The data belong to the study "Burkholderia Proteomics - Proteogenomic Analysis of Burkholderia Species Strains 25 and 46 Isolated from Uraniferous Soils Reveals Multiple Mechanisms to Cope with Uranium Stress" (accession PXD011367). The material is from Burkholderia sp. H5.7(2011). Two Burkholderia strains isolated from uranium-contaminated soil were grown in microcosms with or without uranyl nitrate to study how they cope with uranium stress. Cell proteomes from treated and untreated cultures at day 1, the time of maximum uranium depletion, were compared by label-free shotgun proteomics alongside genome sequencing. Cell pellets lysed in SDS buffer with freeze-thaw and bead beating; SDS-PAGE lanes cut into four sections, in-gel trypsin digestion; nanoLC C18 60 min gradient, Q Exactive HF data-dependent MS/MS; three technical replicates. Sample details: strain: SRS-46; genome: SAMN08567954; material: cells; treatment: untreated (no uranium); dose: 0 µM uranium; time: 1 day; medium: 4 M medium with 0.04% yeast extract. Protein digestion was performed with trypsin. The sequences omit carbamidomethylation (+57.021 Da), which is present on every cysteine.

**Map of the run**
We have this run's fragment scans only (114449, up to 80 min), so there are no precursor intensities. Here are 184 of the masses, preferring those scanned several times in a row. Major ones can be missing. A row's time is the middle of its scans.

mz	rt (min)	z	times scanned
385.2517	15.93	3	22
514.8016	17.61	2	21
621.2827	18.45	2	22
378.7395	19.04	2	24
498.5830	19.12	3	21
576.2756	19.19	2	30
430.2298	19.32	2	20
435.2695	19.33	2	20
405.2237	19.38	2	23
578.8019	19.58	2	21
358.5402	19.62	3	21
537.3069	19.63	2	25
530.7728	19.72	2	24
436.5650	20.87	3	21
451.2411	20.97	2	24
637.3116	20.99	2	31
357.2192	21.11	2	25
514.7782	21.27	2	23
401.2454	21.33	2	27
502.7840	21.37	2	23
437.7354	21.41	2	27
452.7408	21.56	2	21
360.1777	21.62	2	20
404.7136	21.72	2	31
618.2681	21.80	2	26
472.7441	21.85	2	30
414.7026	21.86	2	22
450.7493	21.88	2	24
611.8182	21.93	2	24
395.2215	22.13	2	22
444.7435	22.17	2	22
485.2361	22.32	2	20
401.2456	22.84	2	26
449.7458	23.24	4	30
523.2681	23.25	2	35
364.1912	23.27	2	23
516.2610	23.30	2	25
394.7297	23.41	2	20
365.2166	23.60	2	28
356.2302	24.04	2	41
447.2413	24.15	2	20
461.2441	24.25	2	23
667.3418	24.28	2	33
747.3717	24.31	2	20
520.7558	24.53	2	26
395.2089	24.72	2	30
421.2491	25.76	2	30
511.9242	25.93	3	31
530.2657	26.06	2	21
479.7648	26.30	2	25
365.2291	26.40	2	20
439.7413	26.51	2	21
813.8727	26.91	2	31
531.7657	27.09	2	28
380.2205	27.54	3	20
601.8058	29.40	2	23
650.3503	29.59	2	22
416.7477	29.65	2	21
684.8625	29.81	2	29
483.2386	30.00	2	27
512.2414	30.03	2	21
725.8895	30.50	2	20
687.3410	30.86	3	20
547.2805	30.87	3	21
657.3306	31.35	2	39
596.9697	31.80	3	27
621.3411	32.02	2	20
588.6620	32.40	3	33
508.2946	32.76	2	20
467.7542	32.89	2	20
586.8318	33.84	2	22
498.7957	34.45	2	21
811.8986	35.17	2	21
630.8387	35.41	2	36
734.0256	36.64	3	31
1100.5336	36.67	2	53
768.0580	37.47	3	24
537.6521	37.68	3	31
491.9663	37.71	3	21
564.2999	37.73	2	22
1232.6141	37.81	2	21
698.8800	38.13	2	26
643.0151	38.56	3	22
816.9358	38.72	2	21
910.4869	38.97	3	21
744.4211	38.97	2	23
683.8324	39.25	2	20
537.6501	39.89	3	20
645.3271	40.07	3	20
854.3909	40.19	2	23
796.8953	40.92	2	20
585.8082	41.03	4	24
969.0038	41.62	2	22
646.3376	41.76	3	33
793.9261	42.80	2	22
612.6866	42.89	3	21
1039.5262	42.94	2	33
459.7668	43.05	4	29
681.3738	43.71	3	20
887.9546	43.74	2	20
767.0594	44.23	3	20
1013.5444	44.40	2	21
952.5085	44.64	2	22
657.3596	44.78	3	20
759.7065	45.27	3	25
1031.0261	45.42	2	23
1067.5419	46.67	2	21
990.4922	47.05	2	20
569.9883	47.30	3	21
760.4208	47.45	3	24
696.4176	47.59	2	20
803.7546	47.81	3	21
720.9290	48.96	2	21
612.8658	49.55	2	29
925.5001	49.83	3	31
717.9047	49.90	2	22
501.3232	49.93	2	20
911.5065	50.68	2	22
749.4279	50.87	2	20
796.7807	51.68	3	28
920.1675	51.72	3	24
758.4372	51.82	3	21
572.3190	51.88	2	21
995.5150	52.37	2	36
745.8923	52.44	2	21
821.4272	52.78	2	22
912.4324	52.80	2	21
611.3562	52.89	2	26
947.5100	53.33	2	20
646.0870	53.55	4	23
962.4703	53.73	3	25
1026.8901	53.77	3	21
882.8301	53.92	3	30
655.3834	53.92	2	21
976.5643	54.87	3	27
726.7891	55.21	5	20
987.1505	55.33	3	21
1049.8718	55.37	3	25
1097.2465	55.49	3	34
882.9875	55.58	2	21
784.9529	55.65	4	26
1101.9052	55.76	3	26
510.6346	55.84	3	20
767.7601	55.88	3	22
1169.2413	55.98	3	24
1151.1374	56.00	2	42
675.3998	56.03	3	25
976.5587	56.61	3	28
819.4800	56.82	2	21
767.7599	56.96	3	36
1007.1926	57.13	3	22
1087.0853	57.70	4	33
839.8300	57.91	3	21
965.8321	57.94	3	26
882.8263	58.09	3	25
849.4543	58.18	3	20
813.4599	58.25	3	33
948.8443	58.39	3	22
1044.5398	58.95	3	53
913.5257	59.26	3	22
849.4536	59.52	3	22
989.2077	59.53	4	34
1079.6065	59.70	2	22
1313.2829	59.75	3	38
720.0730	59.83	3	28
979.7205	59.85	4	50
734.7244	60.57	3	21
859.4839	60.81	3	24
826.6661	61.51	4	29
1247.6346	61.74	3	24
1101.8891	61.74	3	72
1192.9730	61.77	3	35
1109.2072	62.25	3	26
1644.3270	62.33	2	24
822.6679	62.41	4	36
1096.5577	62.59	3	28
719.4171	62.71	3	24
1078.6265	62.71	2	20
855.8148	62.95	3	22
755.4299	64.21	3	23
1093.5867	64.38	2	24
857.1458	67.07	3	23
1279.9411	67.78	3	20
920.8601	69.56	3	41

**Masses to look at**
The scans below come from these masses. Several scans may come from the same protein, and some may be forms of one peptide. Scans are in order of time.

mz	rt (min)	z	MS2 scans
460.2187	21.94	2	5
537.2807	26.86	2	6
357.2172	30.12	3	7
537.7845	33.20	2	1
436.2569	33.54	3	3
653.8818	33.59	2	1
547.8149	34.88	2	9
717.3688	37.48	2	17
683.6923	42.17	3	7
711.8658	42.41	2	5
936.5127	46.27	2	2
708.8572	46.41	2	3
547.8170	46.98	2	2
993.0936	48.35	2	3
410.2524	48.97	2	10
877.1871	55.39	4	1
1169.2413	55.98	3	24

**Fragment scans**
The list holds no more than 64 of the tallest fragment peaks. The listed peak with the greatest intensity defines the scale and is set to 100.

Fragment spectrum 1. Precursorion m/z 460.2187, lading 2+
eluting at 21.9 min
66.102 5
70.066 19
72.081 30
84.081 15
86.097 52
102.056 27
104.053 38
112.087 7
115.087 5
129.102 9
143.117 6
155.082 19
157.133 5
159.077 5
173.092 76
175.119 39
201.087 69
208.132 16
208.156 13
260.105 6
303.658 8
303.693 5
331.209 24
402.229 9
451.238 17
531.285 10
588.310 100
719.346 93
Best candidate: AEMGAEGVR
How sure: 99%
Other possibilities: nothing close
Peak labels: 175.119 (y(1)) | 331.209 (y(3)) | 531.285 (y(5)) | 588.310 (y(6)) | 719.346 (y(7)) | 201.087 (b(2)) | 173.092 (a(2)) | 260.105 (int(MGA)) | 72.081 (Imm-V) | 102.056 (Imm-E) | 104.053 (Imm-M) | 112.087 (Imm-R-NH3)

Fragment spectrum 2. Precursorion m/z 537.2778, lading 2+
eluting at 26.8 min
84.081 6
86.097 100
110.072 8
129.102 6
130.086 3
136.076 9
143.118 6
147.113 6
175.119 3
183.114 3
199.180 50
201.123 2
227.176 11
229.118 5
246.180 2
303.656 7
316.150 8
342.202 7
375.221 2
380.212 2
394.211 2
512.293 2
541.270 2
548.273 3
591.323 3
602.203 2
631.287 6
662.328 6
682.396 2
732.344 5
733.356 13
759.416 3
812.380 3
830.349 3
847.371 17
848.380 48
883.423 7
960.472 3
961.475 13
Best candidate: LLDANGDEVK
How sure: 99%
Other possibilities: nothing close
Peak labels: 147.113 (y(1)) | 246.180 (y(2)) | 375.221 (y(3)) | 732.344 (y(7)) | 847.371 (y(8)) | 960.472 (y(9)) | 227.176 (b(2)) | 342.202 (b(3)) | 129.102 (y(1)-H2O) | 130.086 (y(1)-NH3) | 830.349 (y(8)-NH3) | 199.180 (a(2)) | 201.123 (int(LD-CO)) | 229.118 (int(LD)) | 84.081 (Imm-K-NH3) | 86.097 (Imm-L/I)

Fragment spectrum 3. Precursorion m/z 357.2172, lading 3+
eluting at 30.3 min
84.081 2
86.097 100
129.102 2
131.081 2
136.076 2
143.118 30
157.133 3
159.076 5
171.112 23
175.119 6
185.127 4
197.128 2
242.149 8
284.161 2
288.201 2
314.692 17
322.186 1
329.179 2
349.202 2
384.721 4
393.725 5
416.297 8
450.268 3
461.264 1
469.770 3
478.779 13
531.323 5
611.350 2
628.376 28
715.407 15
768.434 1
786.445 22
Best candidate: IGLASPDKIR
How sure: 99%
Other possibilities: nothing close
Peak labels: 175.119 (y(1)) | 288.201 (y(2)) | 416.297 (y(3)) | 531.323 (y(4)) | 628.376 (y(5)) | 314.692 (y(5)(2+)) | 715.407 (y(6)) | 786.445 (y(7)) | 393.725 (y(7)(2+)) | 450.268 (y(8)(2+)) | 478.779 (y(9)(2+)) | 171.112 (b(2)) | 611.350 (y(5)-NH3) | 349.202 (y(6)-H2O(2+)) | 768.434 (y(7)-H2O) | 384.721 (y(7)-H2O(2+)) | 469.770 (y(9)-H2O(2+)) | 143.118 (a(2)) | 131.081 (int(AS-CO)) | 157.133 (int(LA-CO)) | 159.076 (int(AS)) | 185.127 (int(LA)) | 242.149 (int(GLA)) | 329.179 (int(GLAS)) | 84.081 (Imm-K-NH3) | 86.097 (Imm-L/I)

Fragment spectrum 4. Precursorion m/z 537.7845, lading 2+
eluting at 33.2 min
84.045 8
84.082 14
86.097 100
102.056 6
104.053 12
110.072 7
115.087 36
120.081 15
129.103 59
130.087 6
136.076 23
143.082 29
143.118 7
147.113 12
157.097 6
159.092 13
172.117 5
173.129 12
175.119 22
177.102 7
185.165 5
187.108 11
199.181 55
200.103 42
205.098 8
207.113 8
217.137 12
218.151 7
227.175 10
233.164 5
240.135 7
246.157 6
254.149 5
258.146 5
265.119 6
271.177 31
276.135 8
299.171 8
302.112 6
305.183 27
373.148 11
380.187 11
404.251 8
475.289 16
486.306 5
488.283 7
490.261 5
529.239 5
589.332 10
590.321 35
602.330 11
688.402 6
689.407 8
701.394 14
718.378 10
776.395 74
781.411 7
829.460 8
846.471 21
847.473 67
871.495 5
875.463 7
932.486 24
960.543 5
Best candidate: AAGVWDAVSAK
How sure: 99%
Other possibilities: nothing close
Peak labels: 147.113 (y(1)) | 218.151 (y(2)) | 305.183 (y(3)) | 404.251 (y(4)) | 475.289 (y(5)) | 590.321 (y(6)) | 776.395 (y(7)) | 875.463 (y(8)) | 932.486 (y(9)) | 143.082 (b(2)) | 200.103 (b(3)) | 299.171 (b(4)) | 129.103 (y(1)-H2O) | 130.087 (y(1)-NH3) | 380.187 (y(7)-NH3(2+)) | 115.087 (a(2)) | 271.177 (a(4)) | 240.135 (int(AVS-H2O)) | 258.146 (int(AVS)) | 373.148 (int(WDA)) | 84.082 (Imm-K-NH3) | 159.092 (Imm-W)
Apparently also in the isolation window: LIGTVVSVER/2 at m/z 536.82, with 175.119 (y(1)) | 227.175 (b(2)) | 490.261 (y(4)) | 589.332 (y(5)) | 688.402 (y(6)) | 846.471 (y(8))

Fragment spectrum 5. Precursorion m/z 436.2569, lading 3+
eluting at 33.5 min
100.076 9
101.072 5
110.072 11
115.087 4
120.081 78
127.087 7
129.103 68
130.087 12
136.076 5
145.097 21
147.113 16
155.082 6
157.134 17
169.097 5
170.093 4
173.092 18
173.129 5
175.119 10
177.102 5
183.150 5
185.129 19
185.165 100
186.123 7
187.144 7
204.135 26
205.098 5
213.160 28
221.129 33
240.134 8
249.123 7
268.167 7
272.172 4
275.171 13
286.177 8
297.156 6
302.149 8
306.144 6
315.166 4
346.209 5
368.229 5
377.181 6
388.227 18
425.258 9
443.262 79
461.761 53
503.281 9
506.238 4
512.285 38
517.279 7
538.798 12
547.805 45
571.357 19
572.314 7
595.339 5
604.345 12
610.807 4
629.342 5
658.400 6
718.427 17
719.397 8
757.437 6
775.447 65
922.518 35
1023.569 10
Best candidate: VLATFGFKPAAGK
How sure: 99%
Other possibilities: nothing close
Peak labels: 147.113 (y(1)) | 204.135 (y(2)) | 275.171 (y(3)) | 346.209 (y(4)) | 443.262 (y(5)) | 571.357 (y(6)) | 718.427 (y(7)) | 775.447 (y(8)) | 388.227 (y(8)(2+)) | 922.518 (y(9)) | 461.761 (y(9)(2+)) | 1023.569 (y(10)) | 512.285 (y(10)(2+)) | 547.805 (y(11)(2+)) | 604.345 (y(12)(2+)) | 213.160 (b(2)) | 129.103 (y(1)-H2O) | 130.087 (y(1)-NH3) | 186.123 (y(2)-H2O) | 503.281 (y(10)-H2O(2+)) | 538.798 (y(11)-H2O(2+)) | 595.339 (y(12)-H2O(2+)) | 572.314 (b(12)-NH3(2+)) | 185.165 (a(2)) | 145.097 (int(AT-CO)) | 155.082 (int(AT-H2O)) | 157.134 (int(LA-CO)) | 169.097 (int(PA)) | 173.092 (int(AT)) | 177.102 (int(FG-CO)) | 185.129 (int(LA)) | 205.098 (int(FG)) | 221.129 (int(TF-CO)) | 240.134 (int(PAA)) | 249.123 (int(TF)) | 268.167 (int(LAT-H2O)) | 286.177 (int(LAT)) | 297.156 (int(PAAG)) | 306.144 (int(TFG)) | 368.229 (int(KPAA)) | 377.181 (int(ATFG)) | 120.081 (Imm-F)

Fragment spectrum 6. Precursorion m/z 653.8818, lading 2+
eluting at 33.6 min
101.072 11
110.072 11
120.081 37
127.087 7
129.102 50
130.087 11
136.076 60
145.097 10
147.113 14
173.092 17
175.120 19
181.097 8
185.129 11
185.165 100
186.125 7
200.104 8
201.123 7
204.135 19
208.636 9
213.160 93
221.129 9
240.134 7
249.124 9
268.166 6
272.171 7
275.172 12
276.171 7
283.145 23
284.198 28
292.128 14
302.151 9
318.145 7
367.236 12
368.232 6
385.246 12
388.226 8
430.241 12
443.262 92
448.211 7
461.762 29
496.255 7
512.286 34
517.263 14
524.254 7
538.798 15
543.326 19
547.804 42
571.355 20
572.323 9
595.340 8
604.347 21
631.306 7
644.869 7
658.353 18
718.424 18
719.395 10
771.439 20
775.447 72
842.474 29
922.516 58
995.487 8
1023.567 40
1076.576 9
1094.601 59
The same neutral mass as scan 5, at another charge and at about the same time. The peaks in common include that scan's y(8), y(8)(2+), y(9), y(9)(2+), y(10), y(10)(2+), y(11)(2+) and y(12)(2+).
Best candidate: VLATFGFKPAAGK
How sure: 99%
Other possibilities: nothing close
Peak labels: 147.113 (y(1)) | 204.135 (y(2)) | 275.172 (y(3)) | 443.262 (y(5)) | 571.355 (y(6)) | 718.424 (y(7)) | 775.447 (y(8)) | 388.226 (y(8)(2+)) | 922.516 (y(9)) | 461.762 (y(9)(2+)) | 1023.567 (y(10)) | 512.286 (y(10)(2+)) | 1094.601 (y(11)) | 547.804 (y(11)(2+)) | 604.347 (y(12)(2+)) | 213.160 (b(2)) | 284.198 (b(3)) | 385.246 (b(4)) | 129.102 (y(1)-H2O) | 130.087 (y(1)-NH3) | 186.125 (y(2)-H2O) | 538.798 (y(11)-H2O(2+)) | 595.340 (y(12)-H2O(2+)) | 367.236 (b(4)-H2O) | 185.165 (a(2)) | 145.097 (int(AT-CO)) | 173.092 (int(AT)) | 185.129 (int(LA)) | 200.104 (int(AAG)) | 221.129 (int(TF-CO)) | 240.134 (int(PAA)) | 249.124 (int(TF)) | 276.171 (int(FK)) | 368.232 (int(KPAA)) | 120.081 (Imm-F)

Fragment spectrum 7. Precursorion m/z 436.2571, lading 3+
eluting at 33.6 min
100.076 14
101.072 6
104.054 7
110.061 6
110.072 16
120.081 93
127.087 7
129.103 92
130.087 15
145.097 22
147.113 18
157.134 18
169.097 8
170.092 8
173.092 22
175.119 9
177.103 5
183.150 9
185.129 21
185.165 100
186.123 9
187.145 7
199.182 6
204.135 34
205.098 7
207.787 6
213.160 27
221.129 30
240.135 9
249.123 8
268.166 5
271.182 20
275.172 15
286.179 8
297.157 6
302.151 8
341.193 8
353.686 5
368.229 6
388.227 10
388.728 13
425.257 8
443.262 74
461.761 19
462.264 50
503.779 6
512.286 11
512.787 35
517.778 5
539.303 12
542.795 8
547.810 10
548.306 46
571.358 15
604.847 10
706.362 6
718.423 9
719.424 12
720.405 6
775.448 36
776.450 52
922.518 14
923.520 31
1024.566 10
Same neutral mass as scan 6, at another charge and at about the same time. The peaks in common include scan 6's y(6), y(7), y(8), y(8)(2+), y(9), y(9)(2+), y(10)(2+) and y(11)(2+).
Best candidate: VLATFGFKPAAGK
How sure: 99%
Other possibilities: nothing close
Peak labels: 147.113 (y(1)) | 204.135 (y(2)) | 275.172 (y(3)) | 443.262 (y(5)) | 571.358 (y(6)) | 286.179 (y(6)(2+)) | 718.423 (y(7)) | 775.448 (y(8)) | 388.227 (y(8)(2+)) | 922.518 (y(9)) | 461.761 (y(9)(2+)) | 512.286 (y(10)(2+)) | 547.810 (y(11)(2+)) | 213.160 (b(2)) | 129.103 (y(1)-H2O) | 130.087 (y(1)-NH3) | 186.123 (y(2)-H2O) | 185.165 (a(2)) | 145.097 (int(AT-CO)) | 157.134 (int(LA-CO)) | 169.097 (int(PA)) | 173.092 (int(AT)) | 177.103 (int(FG-CO)) | 185.129 (int(LA)) | 205.098 (int(FG)) | 221.129 (int(TF-CO)) | 240.135 (int(PAA)) | 249.123 (int(TF)) | 297.157 (int(PAAG)) | 368.229 (int(KPAA)) | 120.081 (Imm-F)

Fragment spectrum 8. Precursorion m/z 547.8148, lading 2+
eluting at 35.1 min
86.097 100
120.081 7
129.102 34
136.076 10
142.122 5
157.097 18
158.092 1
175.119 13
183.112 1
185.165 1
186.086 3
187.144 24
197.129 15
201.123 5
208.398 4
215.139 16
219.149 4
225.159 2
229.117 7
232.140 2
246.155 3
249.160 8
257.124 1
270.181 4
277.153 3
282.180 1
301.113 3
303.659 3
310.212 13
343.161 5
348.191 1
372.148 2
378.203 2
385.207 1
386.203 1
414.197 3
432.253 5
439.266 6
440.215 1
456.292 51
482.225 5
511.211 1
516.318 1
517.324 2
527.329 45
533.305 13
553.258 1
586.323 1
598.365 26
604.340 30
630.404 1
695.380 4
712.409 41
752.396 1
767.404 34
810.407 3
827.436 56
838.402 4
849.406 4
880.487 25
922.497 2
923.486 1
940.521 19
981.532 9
Best candidate: ITLYATTVGR
How sure: 99%
Other possibilities: nothing close
Peak labels: 175.119 (y(1)) | 232.140 (y(2)) | 432.253 (y(4)) | 533.305 (y(5)) | 604.340 (y(6)) | 767.404 (y(7)) | 880.487 (y(8)) | 981.532 (y(9)) | 215.139 (b(2)) | 158.092 (y(1)-NH3) | 197.129 (b(2)-H2O) | 310.212 (b(3)-H2O) | 187.144 (a(2)) | 183.112 (int(TV-H2O)) | 201.123 (int(TV)) | 249.160 (int(LY-CO)) | 277.153 (int(LY)) | 348.191 (int(LYA)) | 378.203 (int(TLY)) | 86.097 (Imm-L/I) | 136.076 (Imm-Y)
Apparently also in the isolation window: GVLDNAAPLAR/2 at m/z 548.81, with 157.097 (b(2)) | 246.155 (y(2)) | 270.181 (b(3)) | 385.207 (b(4)) | 456.292 (y(4)) | 527.329 (y(5)) | 598.365 (y(6)) | 712.409 (y(7)) | 827.436 (y(8)) | 922.497 (b(10)) | 940.521 (y(9))

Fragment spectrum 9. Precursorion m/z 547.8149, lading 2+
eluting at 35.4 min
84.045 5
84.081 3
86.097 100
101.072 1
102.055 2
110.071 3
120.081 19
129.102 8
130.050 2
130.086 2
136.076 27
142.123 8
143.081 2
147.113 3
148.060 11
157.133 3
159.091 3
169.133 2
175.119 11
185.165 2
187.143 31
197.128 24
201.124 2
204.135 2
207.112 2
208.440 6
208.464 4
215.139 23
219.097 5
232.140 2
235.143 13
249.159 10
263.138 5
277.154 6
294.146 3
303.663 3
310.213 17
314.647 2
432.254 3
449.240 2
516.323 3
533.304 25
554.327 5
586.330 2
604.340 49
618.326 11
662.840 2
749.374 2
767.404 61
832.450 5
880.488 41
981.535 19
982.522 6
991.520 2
The same precursor as scan 8 and at about the same time. Shared peaks include that scan's y(1), y(2), y(4), y(5), y(6), y(7), y(8) and y(9).
Best candidate: ITLYATTVGR
How sure: 99%
Other possibilities: nothing close
Peak labels: 175.119 (y(1)) | 232.140 (y(2)) | 432.254 (y(4)) | 533.304 (y(5)) | 604.340 (y(6)) | 767.404 (y(7)) | 880.488 (y(8)) | 981.535 (y(9)) | 215.139 (b(2)) | 586.330 (y(6)-H2O) | 197.128 (b(2)-H2O) | 310.213 (b(3)-H2O) | 187.143 (a(2)) | 201.124 (int(TV)) | 249.159 (int(LY-CO)) | 277.154 (int(LY)) | 449.240 (int(TLYA)) | 86.097 (Imm-L/I) | 136.076 (Imm-Y)

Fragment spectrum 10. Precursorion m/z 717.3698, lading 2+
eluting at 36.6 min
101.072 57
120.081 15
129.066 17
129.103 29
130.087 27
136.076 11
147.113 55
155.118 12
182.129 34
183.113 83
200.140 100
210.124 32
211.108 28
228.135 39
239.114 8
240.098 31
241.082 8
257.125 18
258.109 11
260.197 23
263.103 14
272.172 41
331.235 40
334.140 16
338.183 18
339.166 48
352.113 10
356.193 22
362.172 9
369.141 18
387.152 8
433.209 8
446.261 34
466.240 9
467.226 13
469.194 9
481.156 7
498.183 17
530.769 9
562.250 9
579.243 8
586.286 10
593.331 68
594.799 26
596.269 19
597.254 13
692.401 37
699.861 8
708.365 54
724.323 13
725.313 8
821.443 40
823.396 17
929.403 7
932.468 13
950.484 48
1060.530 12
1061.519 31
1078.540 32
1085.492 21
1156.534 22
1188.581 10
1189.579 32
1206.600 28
Best candidate: QVQQEEVFDAIK
How sure: 99%
Other possibilities: nothing close
Peak labels: 147.113 (y(1)) | 260.197 (y(2)) | 331.235 (y(3)) | 446.261 (y(4)) | 593.331 (y(5)) | 692.401 (y(6)) | 821.443 (y(7)) | 950.484 (y(8)) | 1078.540 (y(9)) | 1206.600 (y(10)) | 228.135 (b(2)) | 356.193 (b(3)) | 129.103 (y(1)-H2O) | 130.087 (y(1)-NH3) | 932.468 (y(8)-H2O) | 1060.530 (y(9)-H2O) | 1061.519 (y(9)-NH3) | 530.769 (y(9)-H2O(2+)) | 1188.581 (y(10)-H2O) | 1189.579 (y(10)-NH3) | 594.799 (y(10)-H2O(2+)) | 210.124 (b(2)-H2O) | 211.108 (b(2)-NH3) | 338.183 (b(3)-H2O) | 339.166 (b(3)-NH3) | 466.240 (b(4)-H2O) | 467.226 (b(4)-NH3) | 596.269 (b(5)-NH3) | 724.323 (b(6)-H2O) | 725.313 (b(6)-NH3) | 823.396 (b(7)-H2O) | 1085.492 (b(9)-H2O) | 1156.534 (b(10)-H2O) | 101.072 (a(1)) | 200.140 (a(2)) | 708.365 (precursor-H2O(2+)) | 240.098 (int(QE-H2O)) | 257.125 (int(QQ)) | 258.109 (int(QE)) | 263.103 (int(FD)) | 334.140 (int(FDA)) | 362.172 (int(VFD)) | 369.141 (int(QEE-H2O)) | 387.152 (int(QEE)) | 433.209 (int(VFDA)) | 120.081 (Imm-F)

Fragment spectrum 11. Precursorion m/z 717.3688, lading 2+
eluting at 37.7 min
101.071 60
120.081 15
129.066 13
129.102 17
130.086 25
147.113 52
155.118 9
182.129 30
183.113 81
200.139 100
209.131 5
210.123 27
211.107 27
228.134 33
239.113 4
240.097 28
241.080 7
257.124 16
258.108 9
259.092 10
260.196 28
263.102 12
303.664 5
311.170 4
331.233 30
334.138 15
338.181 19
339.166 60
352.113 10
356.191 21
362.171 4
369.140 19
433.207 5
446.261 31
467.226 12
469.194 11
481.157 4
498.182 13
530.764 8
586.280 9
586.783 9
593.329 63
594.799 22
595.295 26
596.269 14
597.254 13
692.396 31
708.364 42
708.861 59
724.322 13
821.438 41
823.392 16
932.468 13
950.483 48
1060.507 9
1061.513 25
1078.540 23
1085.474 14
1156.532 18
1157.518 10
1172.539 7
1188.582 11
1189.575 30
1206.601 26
Same precursor as scan 10. The peaks in common include that scan's y(3), y(4), y(5), y(6), y(7), y(8), y(9) and y(10).
Best candidate: QVQQEEVFDAIK
How sure: 99%
Other possibilities: nothing close
Peak labels: 147.113 (y(1)) | 260.196 (y(2)) | 331.233 (y(3)) | 446.261 (y(4)) | 593.329 (y(5)) | 692.396 (y(6)) | 821.438 (y(7)) | 950.483 (y(8)) | 1078.540 (y(9)) | 1206.601 (y(10)) | 228.134 (b(2)) | 356.191 (b(3)) | 129.102 (y(1)-H2O) | 130.086 (y(1)-NH3) | 932.468 (y(8)-H2O) | 1061.513 (y(9)-NH3) | 530.764 (y(9)-H2O(2+)) | 1188.582 (y(10)-H2O) | 1189.575 (y(10)-NH3) | 594.799 (y(10)-H2O(2+)) | 210.123 (b(2)-H2O) | 211.107 (b(2)-NH3) | 338.181 (b(3)-H2O) | 339.166 (b(3)-NH3) | 467.226 (b(4)-NH3) | 596.269 (b(5)-NH3) | 724.322 (b(6)-H2O) | 823.392 (b(7)-H2O) | 1156.532 (b(10)-H2O) | 1157.518 (b(10)-NH3) | 101.071 (a(1)) | 200.139 (a(2)) | 708.364 (precursor-H2O(2+)) | 240.097 (int(QE-H2O)) | 241.080 (int(EE-H2O)) | 257.124 (int(QQ)) | 258.108 (int(QE)) | 259.092 (int(EE)) | 263.102 (int(FD)) | 334.138 (int(FDA)) | 362.171 (int(VFD)) | 433.207 (int(VFDA)) | 120.081 (Imm-F) | 708.861 (precursor-H2O(2+) 13C)

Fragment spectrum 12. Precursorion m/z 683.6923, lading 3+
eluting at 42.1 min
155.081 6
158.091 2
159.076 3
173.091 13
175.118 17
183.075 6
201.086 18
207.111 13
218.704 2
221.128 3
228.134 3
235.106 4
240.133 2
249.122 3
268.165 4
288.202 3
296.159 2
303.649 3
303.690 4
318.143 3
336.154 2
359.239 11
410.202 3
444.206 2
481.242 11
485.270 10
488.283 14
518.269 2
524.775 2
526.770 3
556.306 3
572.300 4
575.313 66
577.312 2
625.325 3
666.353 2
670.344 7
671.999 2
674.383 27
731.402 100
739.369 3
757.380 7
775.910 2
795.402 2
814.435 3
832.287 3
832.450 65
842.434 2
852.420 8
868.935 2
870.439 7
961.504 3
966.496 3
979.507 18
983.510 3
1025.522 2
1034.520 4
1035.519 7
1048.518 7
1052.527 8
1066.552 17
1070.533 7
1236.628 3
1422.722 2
Best candidate: unassigned

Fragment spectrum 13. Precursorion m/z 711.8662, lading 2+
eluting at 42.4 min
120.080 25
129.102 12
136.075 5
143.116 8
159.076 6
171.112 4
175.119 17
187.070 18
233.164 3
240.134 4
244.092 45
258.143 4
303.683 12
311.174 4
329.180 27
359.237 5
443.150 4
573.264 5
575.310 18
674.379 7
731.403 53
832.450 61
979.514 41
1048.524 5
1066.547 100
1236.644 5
Best candidate: GEGLSFTGVSEAIR
How sure: 99%
Other possibilities: nothing close
Peak labels: 175.119 (y(1)) | 359.237 (y(3)) | 575.310 (y(5)) | 674.379 (y(6)) | 731.403 (y(7)) | 832.450 (y(8)) | 979.514 (y(9)) | 1066.547 (y(10)) | 1236.644 (y(12)) | 187.070 (b(2)) | 244.092 (b(3)) | 1048.524 (y(10)-H2O) | 573.264 (b(6)-H2O) | 159.076 (a(2)) | 143.116 (int(GL-CO)) | 171.112 (int(GL)) | 240.134 (int(GLS-H2O)) | 258.143 (int(GLS)) | 120.080 (Imm-F)

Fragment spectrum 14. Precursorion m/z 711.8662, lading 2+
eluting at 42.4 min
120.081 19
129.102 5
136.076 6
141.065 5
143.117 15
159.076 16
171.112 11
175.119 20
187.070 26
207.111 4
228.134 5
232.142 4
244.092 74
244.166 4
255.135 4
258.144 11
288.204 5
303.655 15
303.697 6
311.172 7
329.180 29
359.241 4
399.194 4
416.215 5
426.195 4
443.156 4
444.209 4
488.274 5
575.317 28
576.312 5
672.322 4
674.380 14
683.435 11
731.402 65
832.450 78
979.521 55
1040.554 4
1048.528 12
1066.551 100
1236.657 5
The same precursor as scan 13 and at about the same time. Recurring here: scan 13's y(3), y(5), y(6), y(7), y(8), y(9), y(10) and y(12).
Best candidate: GEGLSFTGVSEAIR
How sure: 99%
Other possibilities: nothing close
Peak labels: 175.119 (y(1)) | 288.204 (y(2)) | 359.241 (y(3)) | 488.274 (y(4)) | 575.317 (y(5)) | 674.380 (y(6)) | 731.402 (y(7)) | 832.450 (y(8)) | 979.521 (y(9)) | 1066.551 (y(10)) | 1236.657 (y(12)) | 187.070 (b(2)) | 244.092 (b(3)) | 444.209 (b(5)) | 1048.528 (y(10)-H2O) | 426.195 (b(5)-H2O) | 159.076 (a(2)) | 416.215 (a(5)) | 143.117 (int(GL-CO)) | 171.112 (int(GL)) | 258.144 (int(GLS)) | 120.081 (Imm-F)

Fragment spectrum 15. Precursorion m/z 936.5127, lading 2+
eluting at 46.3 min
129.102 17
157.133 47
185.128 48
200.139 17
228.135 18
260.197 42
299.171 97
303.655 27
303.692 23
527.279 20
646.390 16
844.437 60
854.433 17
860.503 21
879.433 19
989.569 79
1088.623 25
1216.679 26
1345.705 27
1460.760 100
Best candidate: AINIDEQVETLRTELK
How sure: 99%
Other possibilities: nothing close
Peak labels: 260.197 (y(2)) | 646.390 (y(5)) | 860.503 (y(7)) | 989.569 (y(8)) | 1088.623 (y(9)) | 1216.679 (y(10)) | 1460.760 (y(12)) | 844.437 (y(14)(2+)) | 185.128 (b(2)) | 299.171 (b(3)) | 527.279 (b(5)) | 129.102 (y(1)-H2O) | 854.433 (b(15)-H2O(2+)) | 157.133 (a(2)) | 200.139 (int(IN-CO)) | 228.135 (int(IN))

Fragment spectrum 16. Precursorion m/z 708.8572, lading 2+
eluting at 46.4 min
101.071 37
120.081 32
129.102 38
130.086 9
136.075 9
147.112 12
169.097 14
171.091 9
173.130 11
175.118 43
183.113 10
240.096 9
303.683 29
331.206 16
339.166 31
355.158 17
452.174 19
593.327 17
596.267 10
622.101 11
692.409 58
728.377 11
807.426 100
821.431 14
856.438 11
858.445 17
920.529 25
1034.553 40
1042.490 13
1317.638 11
Compared with scan 11, this peptide measures about 17.02 Da lighter. Recurring here: scan 11's y(1), y(5) and y(7). Moved by the same mass: scan 11's b(3) to 339.166.
Best candidate: (pyro)-QVQQEEVFDAIK
How sure: 90%
Other possibilities: nothing close
Peak labels: 147.112 (y(1)) | 593.327 (y(5)) | 821.431 (y(7)) | 339.166 (b(3)) | 596.267 (b(5)) | 129.102 (y(1)-H2O) | 130.086 (y(1)-NH3) | 183.113 (a(2)) | 101.071 (Imm-Q) | 120.081 (Imm-F)

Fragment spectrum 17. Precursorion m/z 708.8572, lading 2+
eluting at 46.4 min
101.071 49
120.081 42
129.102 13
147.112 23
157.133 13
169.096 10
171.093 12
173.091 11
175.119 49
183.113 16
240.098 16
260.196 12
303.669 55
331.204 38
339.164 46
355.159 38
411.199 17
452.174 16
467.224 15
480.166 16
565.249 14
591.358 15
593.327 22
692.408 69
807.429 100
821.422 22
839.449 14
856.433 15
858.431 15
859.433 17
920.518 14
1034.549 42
Same precursor as scan 16 and at about the same time. Shared peaks include that scan's b(3), y(1) and y(5).
Best candidate: (pyro)-QVQQEEVFDAIK
How sure: 99%
Other possibilities: nothing close
Peak labels: 147.112 (y(1)) | 260.196 (y(2)) | 593.327 (y(5)) | 339.164 (b(3)) | 467.224 (b(4)) | 129.102 (y(1)-H2O) | 183.113 (a(2)) | 101.071 (Imm-Q) | 120.081 (Imm-F)

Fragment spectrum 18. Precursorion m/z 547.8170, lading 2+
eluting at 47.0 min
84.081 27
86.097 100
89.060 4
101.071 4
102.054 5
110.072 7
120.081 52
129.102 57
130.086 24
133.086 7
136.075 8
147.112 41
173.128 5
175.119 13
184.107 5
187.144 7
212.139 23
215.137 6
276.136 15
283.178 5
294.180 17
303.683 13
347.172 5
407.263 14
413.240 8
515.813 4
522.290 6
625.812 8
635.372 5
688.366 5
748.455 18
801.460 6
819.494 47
Best candidate: M(ox)KALLDLFK
How sure: 99%
Other possibilities: nothing close
Peak labels: 147.112 (y(1)) | 294.180 (y(2)) | 407.263 (y(3)) | 522.290 (y(4)) | 635.372 (y(5)) | 748.455 (y(6)) | 819.494 (y(7)) | 276.136 (b(2)) | 347.172 (b(3)) | 688.366 (b(6)) | 129.102 (y(1)-H2O) | 130.086 (y(1)-NH3) | 212.139 (b(2)-CH4SO) | 283.178 (b(3)-CH4SO) | 515.813 (precursor-CH4SO(2+)) | 413.240 (int(ALLD)) | 84.081 (Imm-K-NH3) | 86.097 (Imm-L/I) | 120.081 (Imm-F)

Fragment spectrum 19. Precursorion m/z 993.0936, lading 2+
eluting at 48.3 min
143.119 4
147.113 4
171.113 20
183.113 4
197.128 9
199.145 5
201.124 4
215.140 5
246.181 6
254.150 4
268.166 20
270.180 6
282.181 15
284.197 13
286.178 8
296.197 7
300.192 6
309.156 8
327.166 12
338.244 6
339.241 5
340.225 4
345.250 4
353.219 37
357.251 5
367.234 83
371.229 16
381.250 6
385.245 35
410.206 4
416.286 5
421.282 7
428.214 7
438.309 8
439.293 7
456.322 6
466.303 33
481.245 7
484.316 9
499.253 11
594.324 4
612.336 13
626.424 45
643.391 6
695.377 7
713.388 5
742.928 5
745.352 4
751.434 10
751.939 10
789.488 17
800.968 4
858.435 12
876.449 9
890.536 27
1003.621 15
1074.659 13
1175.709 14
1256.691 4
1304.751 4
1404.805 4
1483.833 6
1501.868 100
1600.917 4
Best candidate: VALTVPTQTAITYPIAVVK
How sure: 99%
Other possibilities: nothing close
Peak labels: 147.113 (y(1)) | 246.181 (y(2)) | 345.250 (y(3)) | 416.286 (y(4)) | 626.424 (y(6)) | 789.488 (y(7)) | 890.536 (y(8)) | 1003.621 (y(9)) | 1074.659 (y(10)) | 1175.709 (y(11)) | 1404.805 (y(13)) | 1501.868 (y(14)) | 751.434 (y(14)(2+)) | 800.968 (y(15)(2+)) | 171.113 (b(2)) | 284.197 (b(3)) | 385.245 (b(4)) | 484.316 (b(5)) | 742.928 (y(14)-NH3(2+)) | 367.234 (b(4)-H2O) | 466.303 (b(5)-H2O) | 143.119 (a(2)) | 357.251 (a(4)) | 456.322 (a(5)) | 183.113 (int(TV-H2O)) | 197.128 (int(VP)) | 199.145 (int(VV)) | 201.124 (int(TV)) | 215.140 (int(LT)) | 268.166 (int(ALT-H2O)) | 270.180 (int(AVV)) | 282.181 (int(PIA)) | 286.178 (int(ALT)) | 309.156 (int(PTQ-H2O)) | 327.166 (int(PTQ)) | 381.250 (int(PIAV)) | 428.214 (int(PTQT)) | 499.253 (int(PTQTA)) | 612.336 (int(PTQTAI)) | 751.939 (y(14)(2+) 13C)

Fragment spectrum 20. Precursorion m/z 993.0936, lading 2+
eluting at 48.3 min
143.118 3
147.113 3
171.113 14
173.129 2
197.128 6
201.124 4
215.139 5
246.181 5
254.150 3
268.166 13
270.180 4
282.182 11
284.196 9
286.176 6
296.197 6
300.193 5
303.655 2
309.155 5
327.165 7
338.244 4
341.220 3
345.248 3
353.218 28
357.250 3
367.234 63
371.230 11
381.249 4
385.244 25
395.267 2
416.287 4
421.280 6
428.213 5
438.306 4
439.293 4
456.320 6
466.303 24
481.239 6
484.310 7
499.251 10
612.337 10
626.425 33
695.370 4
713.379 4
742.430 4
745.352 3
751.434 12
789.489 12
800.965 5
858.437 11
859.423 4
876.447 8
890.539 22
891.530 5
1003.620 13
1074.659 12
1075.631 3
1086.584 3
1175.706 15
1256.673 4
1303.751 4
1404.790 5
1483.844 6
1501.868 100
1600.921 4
The same precursor as scan 19 and at about the same time. Recurring here: that scan's y(8), y(9), y(10), y(11), y(13), y(14), y(14)(2+) and y(15)(2+).
Best candidate: VALTVPTQTAITYPIAVVK
How sure: 99%
Other possibilities: nothing close
Peak labels: 147.113 (y(1)) | 246.181 (y(2)) | 345.248 (y(3)) | 416.287 (y(4)) | 626.425 (y(6)) | 789.489 (y(7)) | 890.539 (y(8)) | 1003.620 (y(9)) | 1074.659 (y(10)) | 1175.706 (y(11)) | 1303.751 (y(12)) | 1404.790 (y(13)) | 1501.868 (y(14)) | 751.434 (y(14)(2+)) | 1600.921 (y(15)) | 800.965 (y(15)(2+)) | 171.113 (b(2)) | 284.196 (b(3)) | 385.244 (b(4)) | 484.310 (b(5)) | 1483.844 (y(14)-H2O) | 742.430 (y(14)-H2O(2+)) | 367.234 (b(4)-H2O) | 466.303 (b(5)-H2O) | 143.118 (a(2)) | 357.250 (a(4)) | 456.320 (a(5)) | 173.129 (int(TV-CO)) | 197.128 (int(VP)) | 201.124 (int(TV)) | 215.139 (int(LT)) | 268.166 (int(ALT-H2O)) | 270.180 (int(AVV)) | 282.182 (int(PIA)) | 286.176 (int(ALT)) | 309.155 (int(PTQ-H2O)) | 327.165 (int(PTQ)) | 381.249 (int(PIAV)) | 428.213 (int(PTQT)) | 499.251 (int(PTQTA)) | 612.337 (int(PTQTAI))

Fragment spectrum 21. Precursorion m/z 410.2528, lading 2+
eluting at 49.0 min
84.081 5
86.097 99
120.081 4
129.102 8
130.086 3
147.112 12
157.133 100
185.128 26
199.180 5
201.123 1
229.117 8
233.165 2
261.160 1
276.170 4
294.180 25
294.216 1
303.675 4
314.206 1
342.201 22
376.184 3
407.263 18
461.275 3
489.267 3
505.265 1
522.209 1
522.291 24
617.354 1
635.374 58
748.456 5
Compared with scan 18, the neutral mass is about 275.13 Da lighter. The peaks in common include that scan's y(1), y(2), y(3), y(4), y(5) and y(6).
Best candidate: ALLDLFK
How sure: 98%
Other possibilities: nothing close
Peak labels: 147.112 (y(1)) | 294.180 (y(2)) | 407.263 (y(3)) | 522.291 (y(4)) | 635.374 (y(5)) | 748.456 (y(6)) | 185.128 (b(2)) | 129.102 (y(1)-H2O) | 130.086 (y(1)-NH3) | 276.170 (y(2)-H2O) | 505.265 (y(4)-NH3) | 157.133 (a(2)) | 201.123 (int(LD-CO)) | 229.117 (int(LD)) | 233.165 (int(LF-CO)) | 261.160 (int(LF)) | 342.201 (int(LLD)) | 376.184 (int(DLF)) | 489.267 (int(LDLF)) | 84.081 (Imm-K-NH3) | 86.097 (Imm-L/I) | 120.081 (Imm-F)

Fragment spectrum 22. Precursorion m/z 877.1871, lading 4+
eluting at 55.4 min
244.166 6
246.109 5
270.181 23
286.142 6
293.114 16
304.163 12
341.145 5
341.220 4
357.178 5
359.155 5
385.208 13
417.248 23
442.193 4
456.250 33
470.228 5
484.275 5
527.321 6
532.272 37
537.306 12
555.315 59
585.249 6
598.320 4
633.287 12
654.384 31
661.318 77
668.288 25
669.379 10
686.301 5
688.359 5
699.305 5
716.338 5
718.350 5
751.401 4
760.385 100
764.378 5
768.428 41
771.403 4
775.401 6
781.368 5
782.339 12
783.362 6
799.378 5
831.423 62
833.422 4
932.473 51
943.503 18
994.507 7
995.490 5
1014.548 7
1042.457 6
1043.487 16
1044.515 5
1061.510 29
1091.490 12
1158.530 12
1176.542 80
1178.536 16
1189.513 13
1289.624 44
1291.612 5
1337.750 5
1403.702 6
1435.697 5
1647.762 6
Best candidate: VAVADVVNPETQETLYESGTLLDETAVEDIER
How sure: 99%
Other possibilities: nothing close
Peak labels: 304.163 (y(2)) | 417.248 (y(3)) | 532.272 (y(4)) | 661.318 (y(5)) | 760.385 (y(6)) | 831.423 (y(7)) | 932.473 (y(8)) | 1061.510 (y(9)) | 1176.542 (y(10)) | 1289.624 (y(11)) | 270.181 (b(3)) | 341.220 (b(4)) | 456.250 (b(5)) | 555.315 (b(6)) | 654.384 (b(7)) | 768.428 (b(8)) | 1158.530 (y(10)-H2O) | 537.306 (b(6)-H2O) | 751.401 (b(8)-NH3) | 527.321 (a(6)) | 246.109 (int(SGT)) | 286.142 (int(VAD)) | 293.114 (int(YE)) | 341.145 (int(NPE)) | 357.178 (int(AVAD)) | 359.155 (int(ETQ)) | 385.208 (int(VADV)) | 442.193 (int(NPET)) | 585.249 (int(PETQE)) | 686.301 (int(PETQET))

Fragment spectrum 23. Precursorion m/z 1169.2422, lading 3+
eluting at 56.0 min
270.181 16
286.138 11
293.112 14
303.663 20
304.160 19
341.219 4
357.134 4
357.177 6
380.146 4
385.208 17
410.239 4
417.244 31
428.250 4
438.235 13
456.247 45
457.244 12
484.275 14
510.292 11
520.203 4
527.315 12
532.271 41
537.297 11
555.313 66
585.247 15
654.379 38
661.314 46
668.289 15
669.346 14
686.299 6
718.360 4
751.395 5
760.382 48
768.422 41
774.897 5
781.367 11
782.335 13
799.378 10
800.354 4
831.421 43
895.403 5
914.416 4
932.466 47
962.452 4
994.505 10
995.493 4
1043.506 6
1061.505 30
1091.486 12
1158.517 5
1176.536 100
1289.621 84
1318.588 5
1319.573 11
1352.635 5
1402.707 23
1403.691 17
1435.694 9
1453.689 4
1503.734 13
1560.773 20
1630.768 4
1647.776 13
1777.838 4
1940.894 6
The same neutral mass as scan 22, at another charge. Shared peaks include that scan's y(4), y(5), y(6), y(7), y(8), y(9), y(10) and y(11).
Best candidate: VAVADVVNPETQETLYESGTLLDETAVEDIER
How sure: 99%
Other possibilities: nothing close
Peak labels: 304.160 (y(2)) | 417.244 (y(3)) | 532.271 (y(4)) | 661.314 (y(5)) | 760.382 (y(6)) | 831.421 (y(7)) | 932.466 (y(8)) | 1061.505 (y(9)) | 1176.536 (y(10)) | 1289.621 (y(11)) | 1402.707 (y(12)) | 1503.734 (y(13)) | 1560.773 (y(14)) | 270.181 (b(3)) | 341.219 (b(4)) | 456.247 (b(5)) | 555.313 (b(6)) | 654.379 (b(7)) | 768.422 (b(8)) | 994.505 (b(10)) | 1043.506 (y(9)-H2O) | 1158.517 (y(10)-H2O) | 1630.768 (y(15)-NH3) | 438.235 (b(5)-H2O) | 537.297 (b(6)-H2O) | 751.395 (b(8)-NH3) | 1435.694 (b(14)-H2O) | 428.250 (a(5)) | 527.315 (a(6)) | 286.138 (int(VAD)) | 293.112 (int(YE)) | 357.177 (int(AVAD)) | 380.146 (int(YES)) | 385.208 (int(VADV)) | 410.239 (int(VVNP)) | 585.247 (int(PETQE)) | 686.299 (int(PETQET))

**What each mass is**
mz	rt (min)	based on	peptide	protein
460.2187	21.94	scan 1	AEMGAEGVR	rpoC
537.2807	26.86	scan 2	LLDANGDEVK	a variant or close relative of rpoC
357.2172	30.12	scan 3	IGLASPDKIR	rpoC
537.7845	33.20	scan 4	AAGVWDAVSAK	Molybdate ABC transporter substrate-binding protein (A0ABD6Q228)
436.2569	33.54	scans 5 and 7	VLATFGFKPAAGK	Molybdate ABC transporter substrate-binding protein (A0ABD6Q228)
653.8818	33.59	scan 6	VLATFGFKPAAGK	Molybdate ABC transporter substrate-binding protein (A0ABD6Q228)
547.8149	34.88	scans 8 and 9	ITLYATTVGR	a variant or close relative of rpoC
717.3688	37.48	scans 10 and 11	QVQQEEVFDAIK	rpoC
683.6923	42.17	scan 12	unassigned	-
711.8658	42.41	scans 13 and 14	GEGLSFTGVSEAIR	a variant or close relative of rpoC
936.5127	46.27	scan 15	AINIDEQVETLRTELK	rpoC
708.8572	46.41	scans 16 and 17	(pyro)-QVQQEEVFDAIK	rpoC
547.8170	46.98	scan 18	M(ox)KALLDLFK	rpoC
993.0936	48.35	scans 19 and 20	VALTVPTQTAITYPIAVVK	Molybdate ABC transporter substrate-binding protein (A0ABD6Q228)
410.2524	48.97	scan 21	ALLDLFK	rpoC
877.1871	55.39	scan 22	VAVADVVNPETQETLYESGTLLDETAVEDIER	a variant or close relative of rpoC
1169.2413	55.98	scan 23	VAVADVVNPETQETLYESGTLLDETAVEDIER	a variant or close relative of rpoC

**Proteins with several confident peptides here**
- Scans 1, 2, 3, 8, 9, 10, 11, 13, 14, 15, 16, 17, 18, 21, 22 and 23: 10 peptides of DNA-directed RNA polymerase subunit beta' (rpoC, A0A2S8I1R0, Burkholderia cepacia) or of its close relatives.
- Scans 4, 5, 6, 7, 19 and 20: 3 peptides of Molybdate ABC transporter substrate-binding protein (BGV66_16135, A0ABD6Q228, Burkholderia ubonensis). These scans cover residues 165-175, 213-231 and 254-266 of its 266 residues.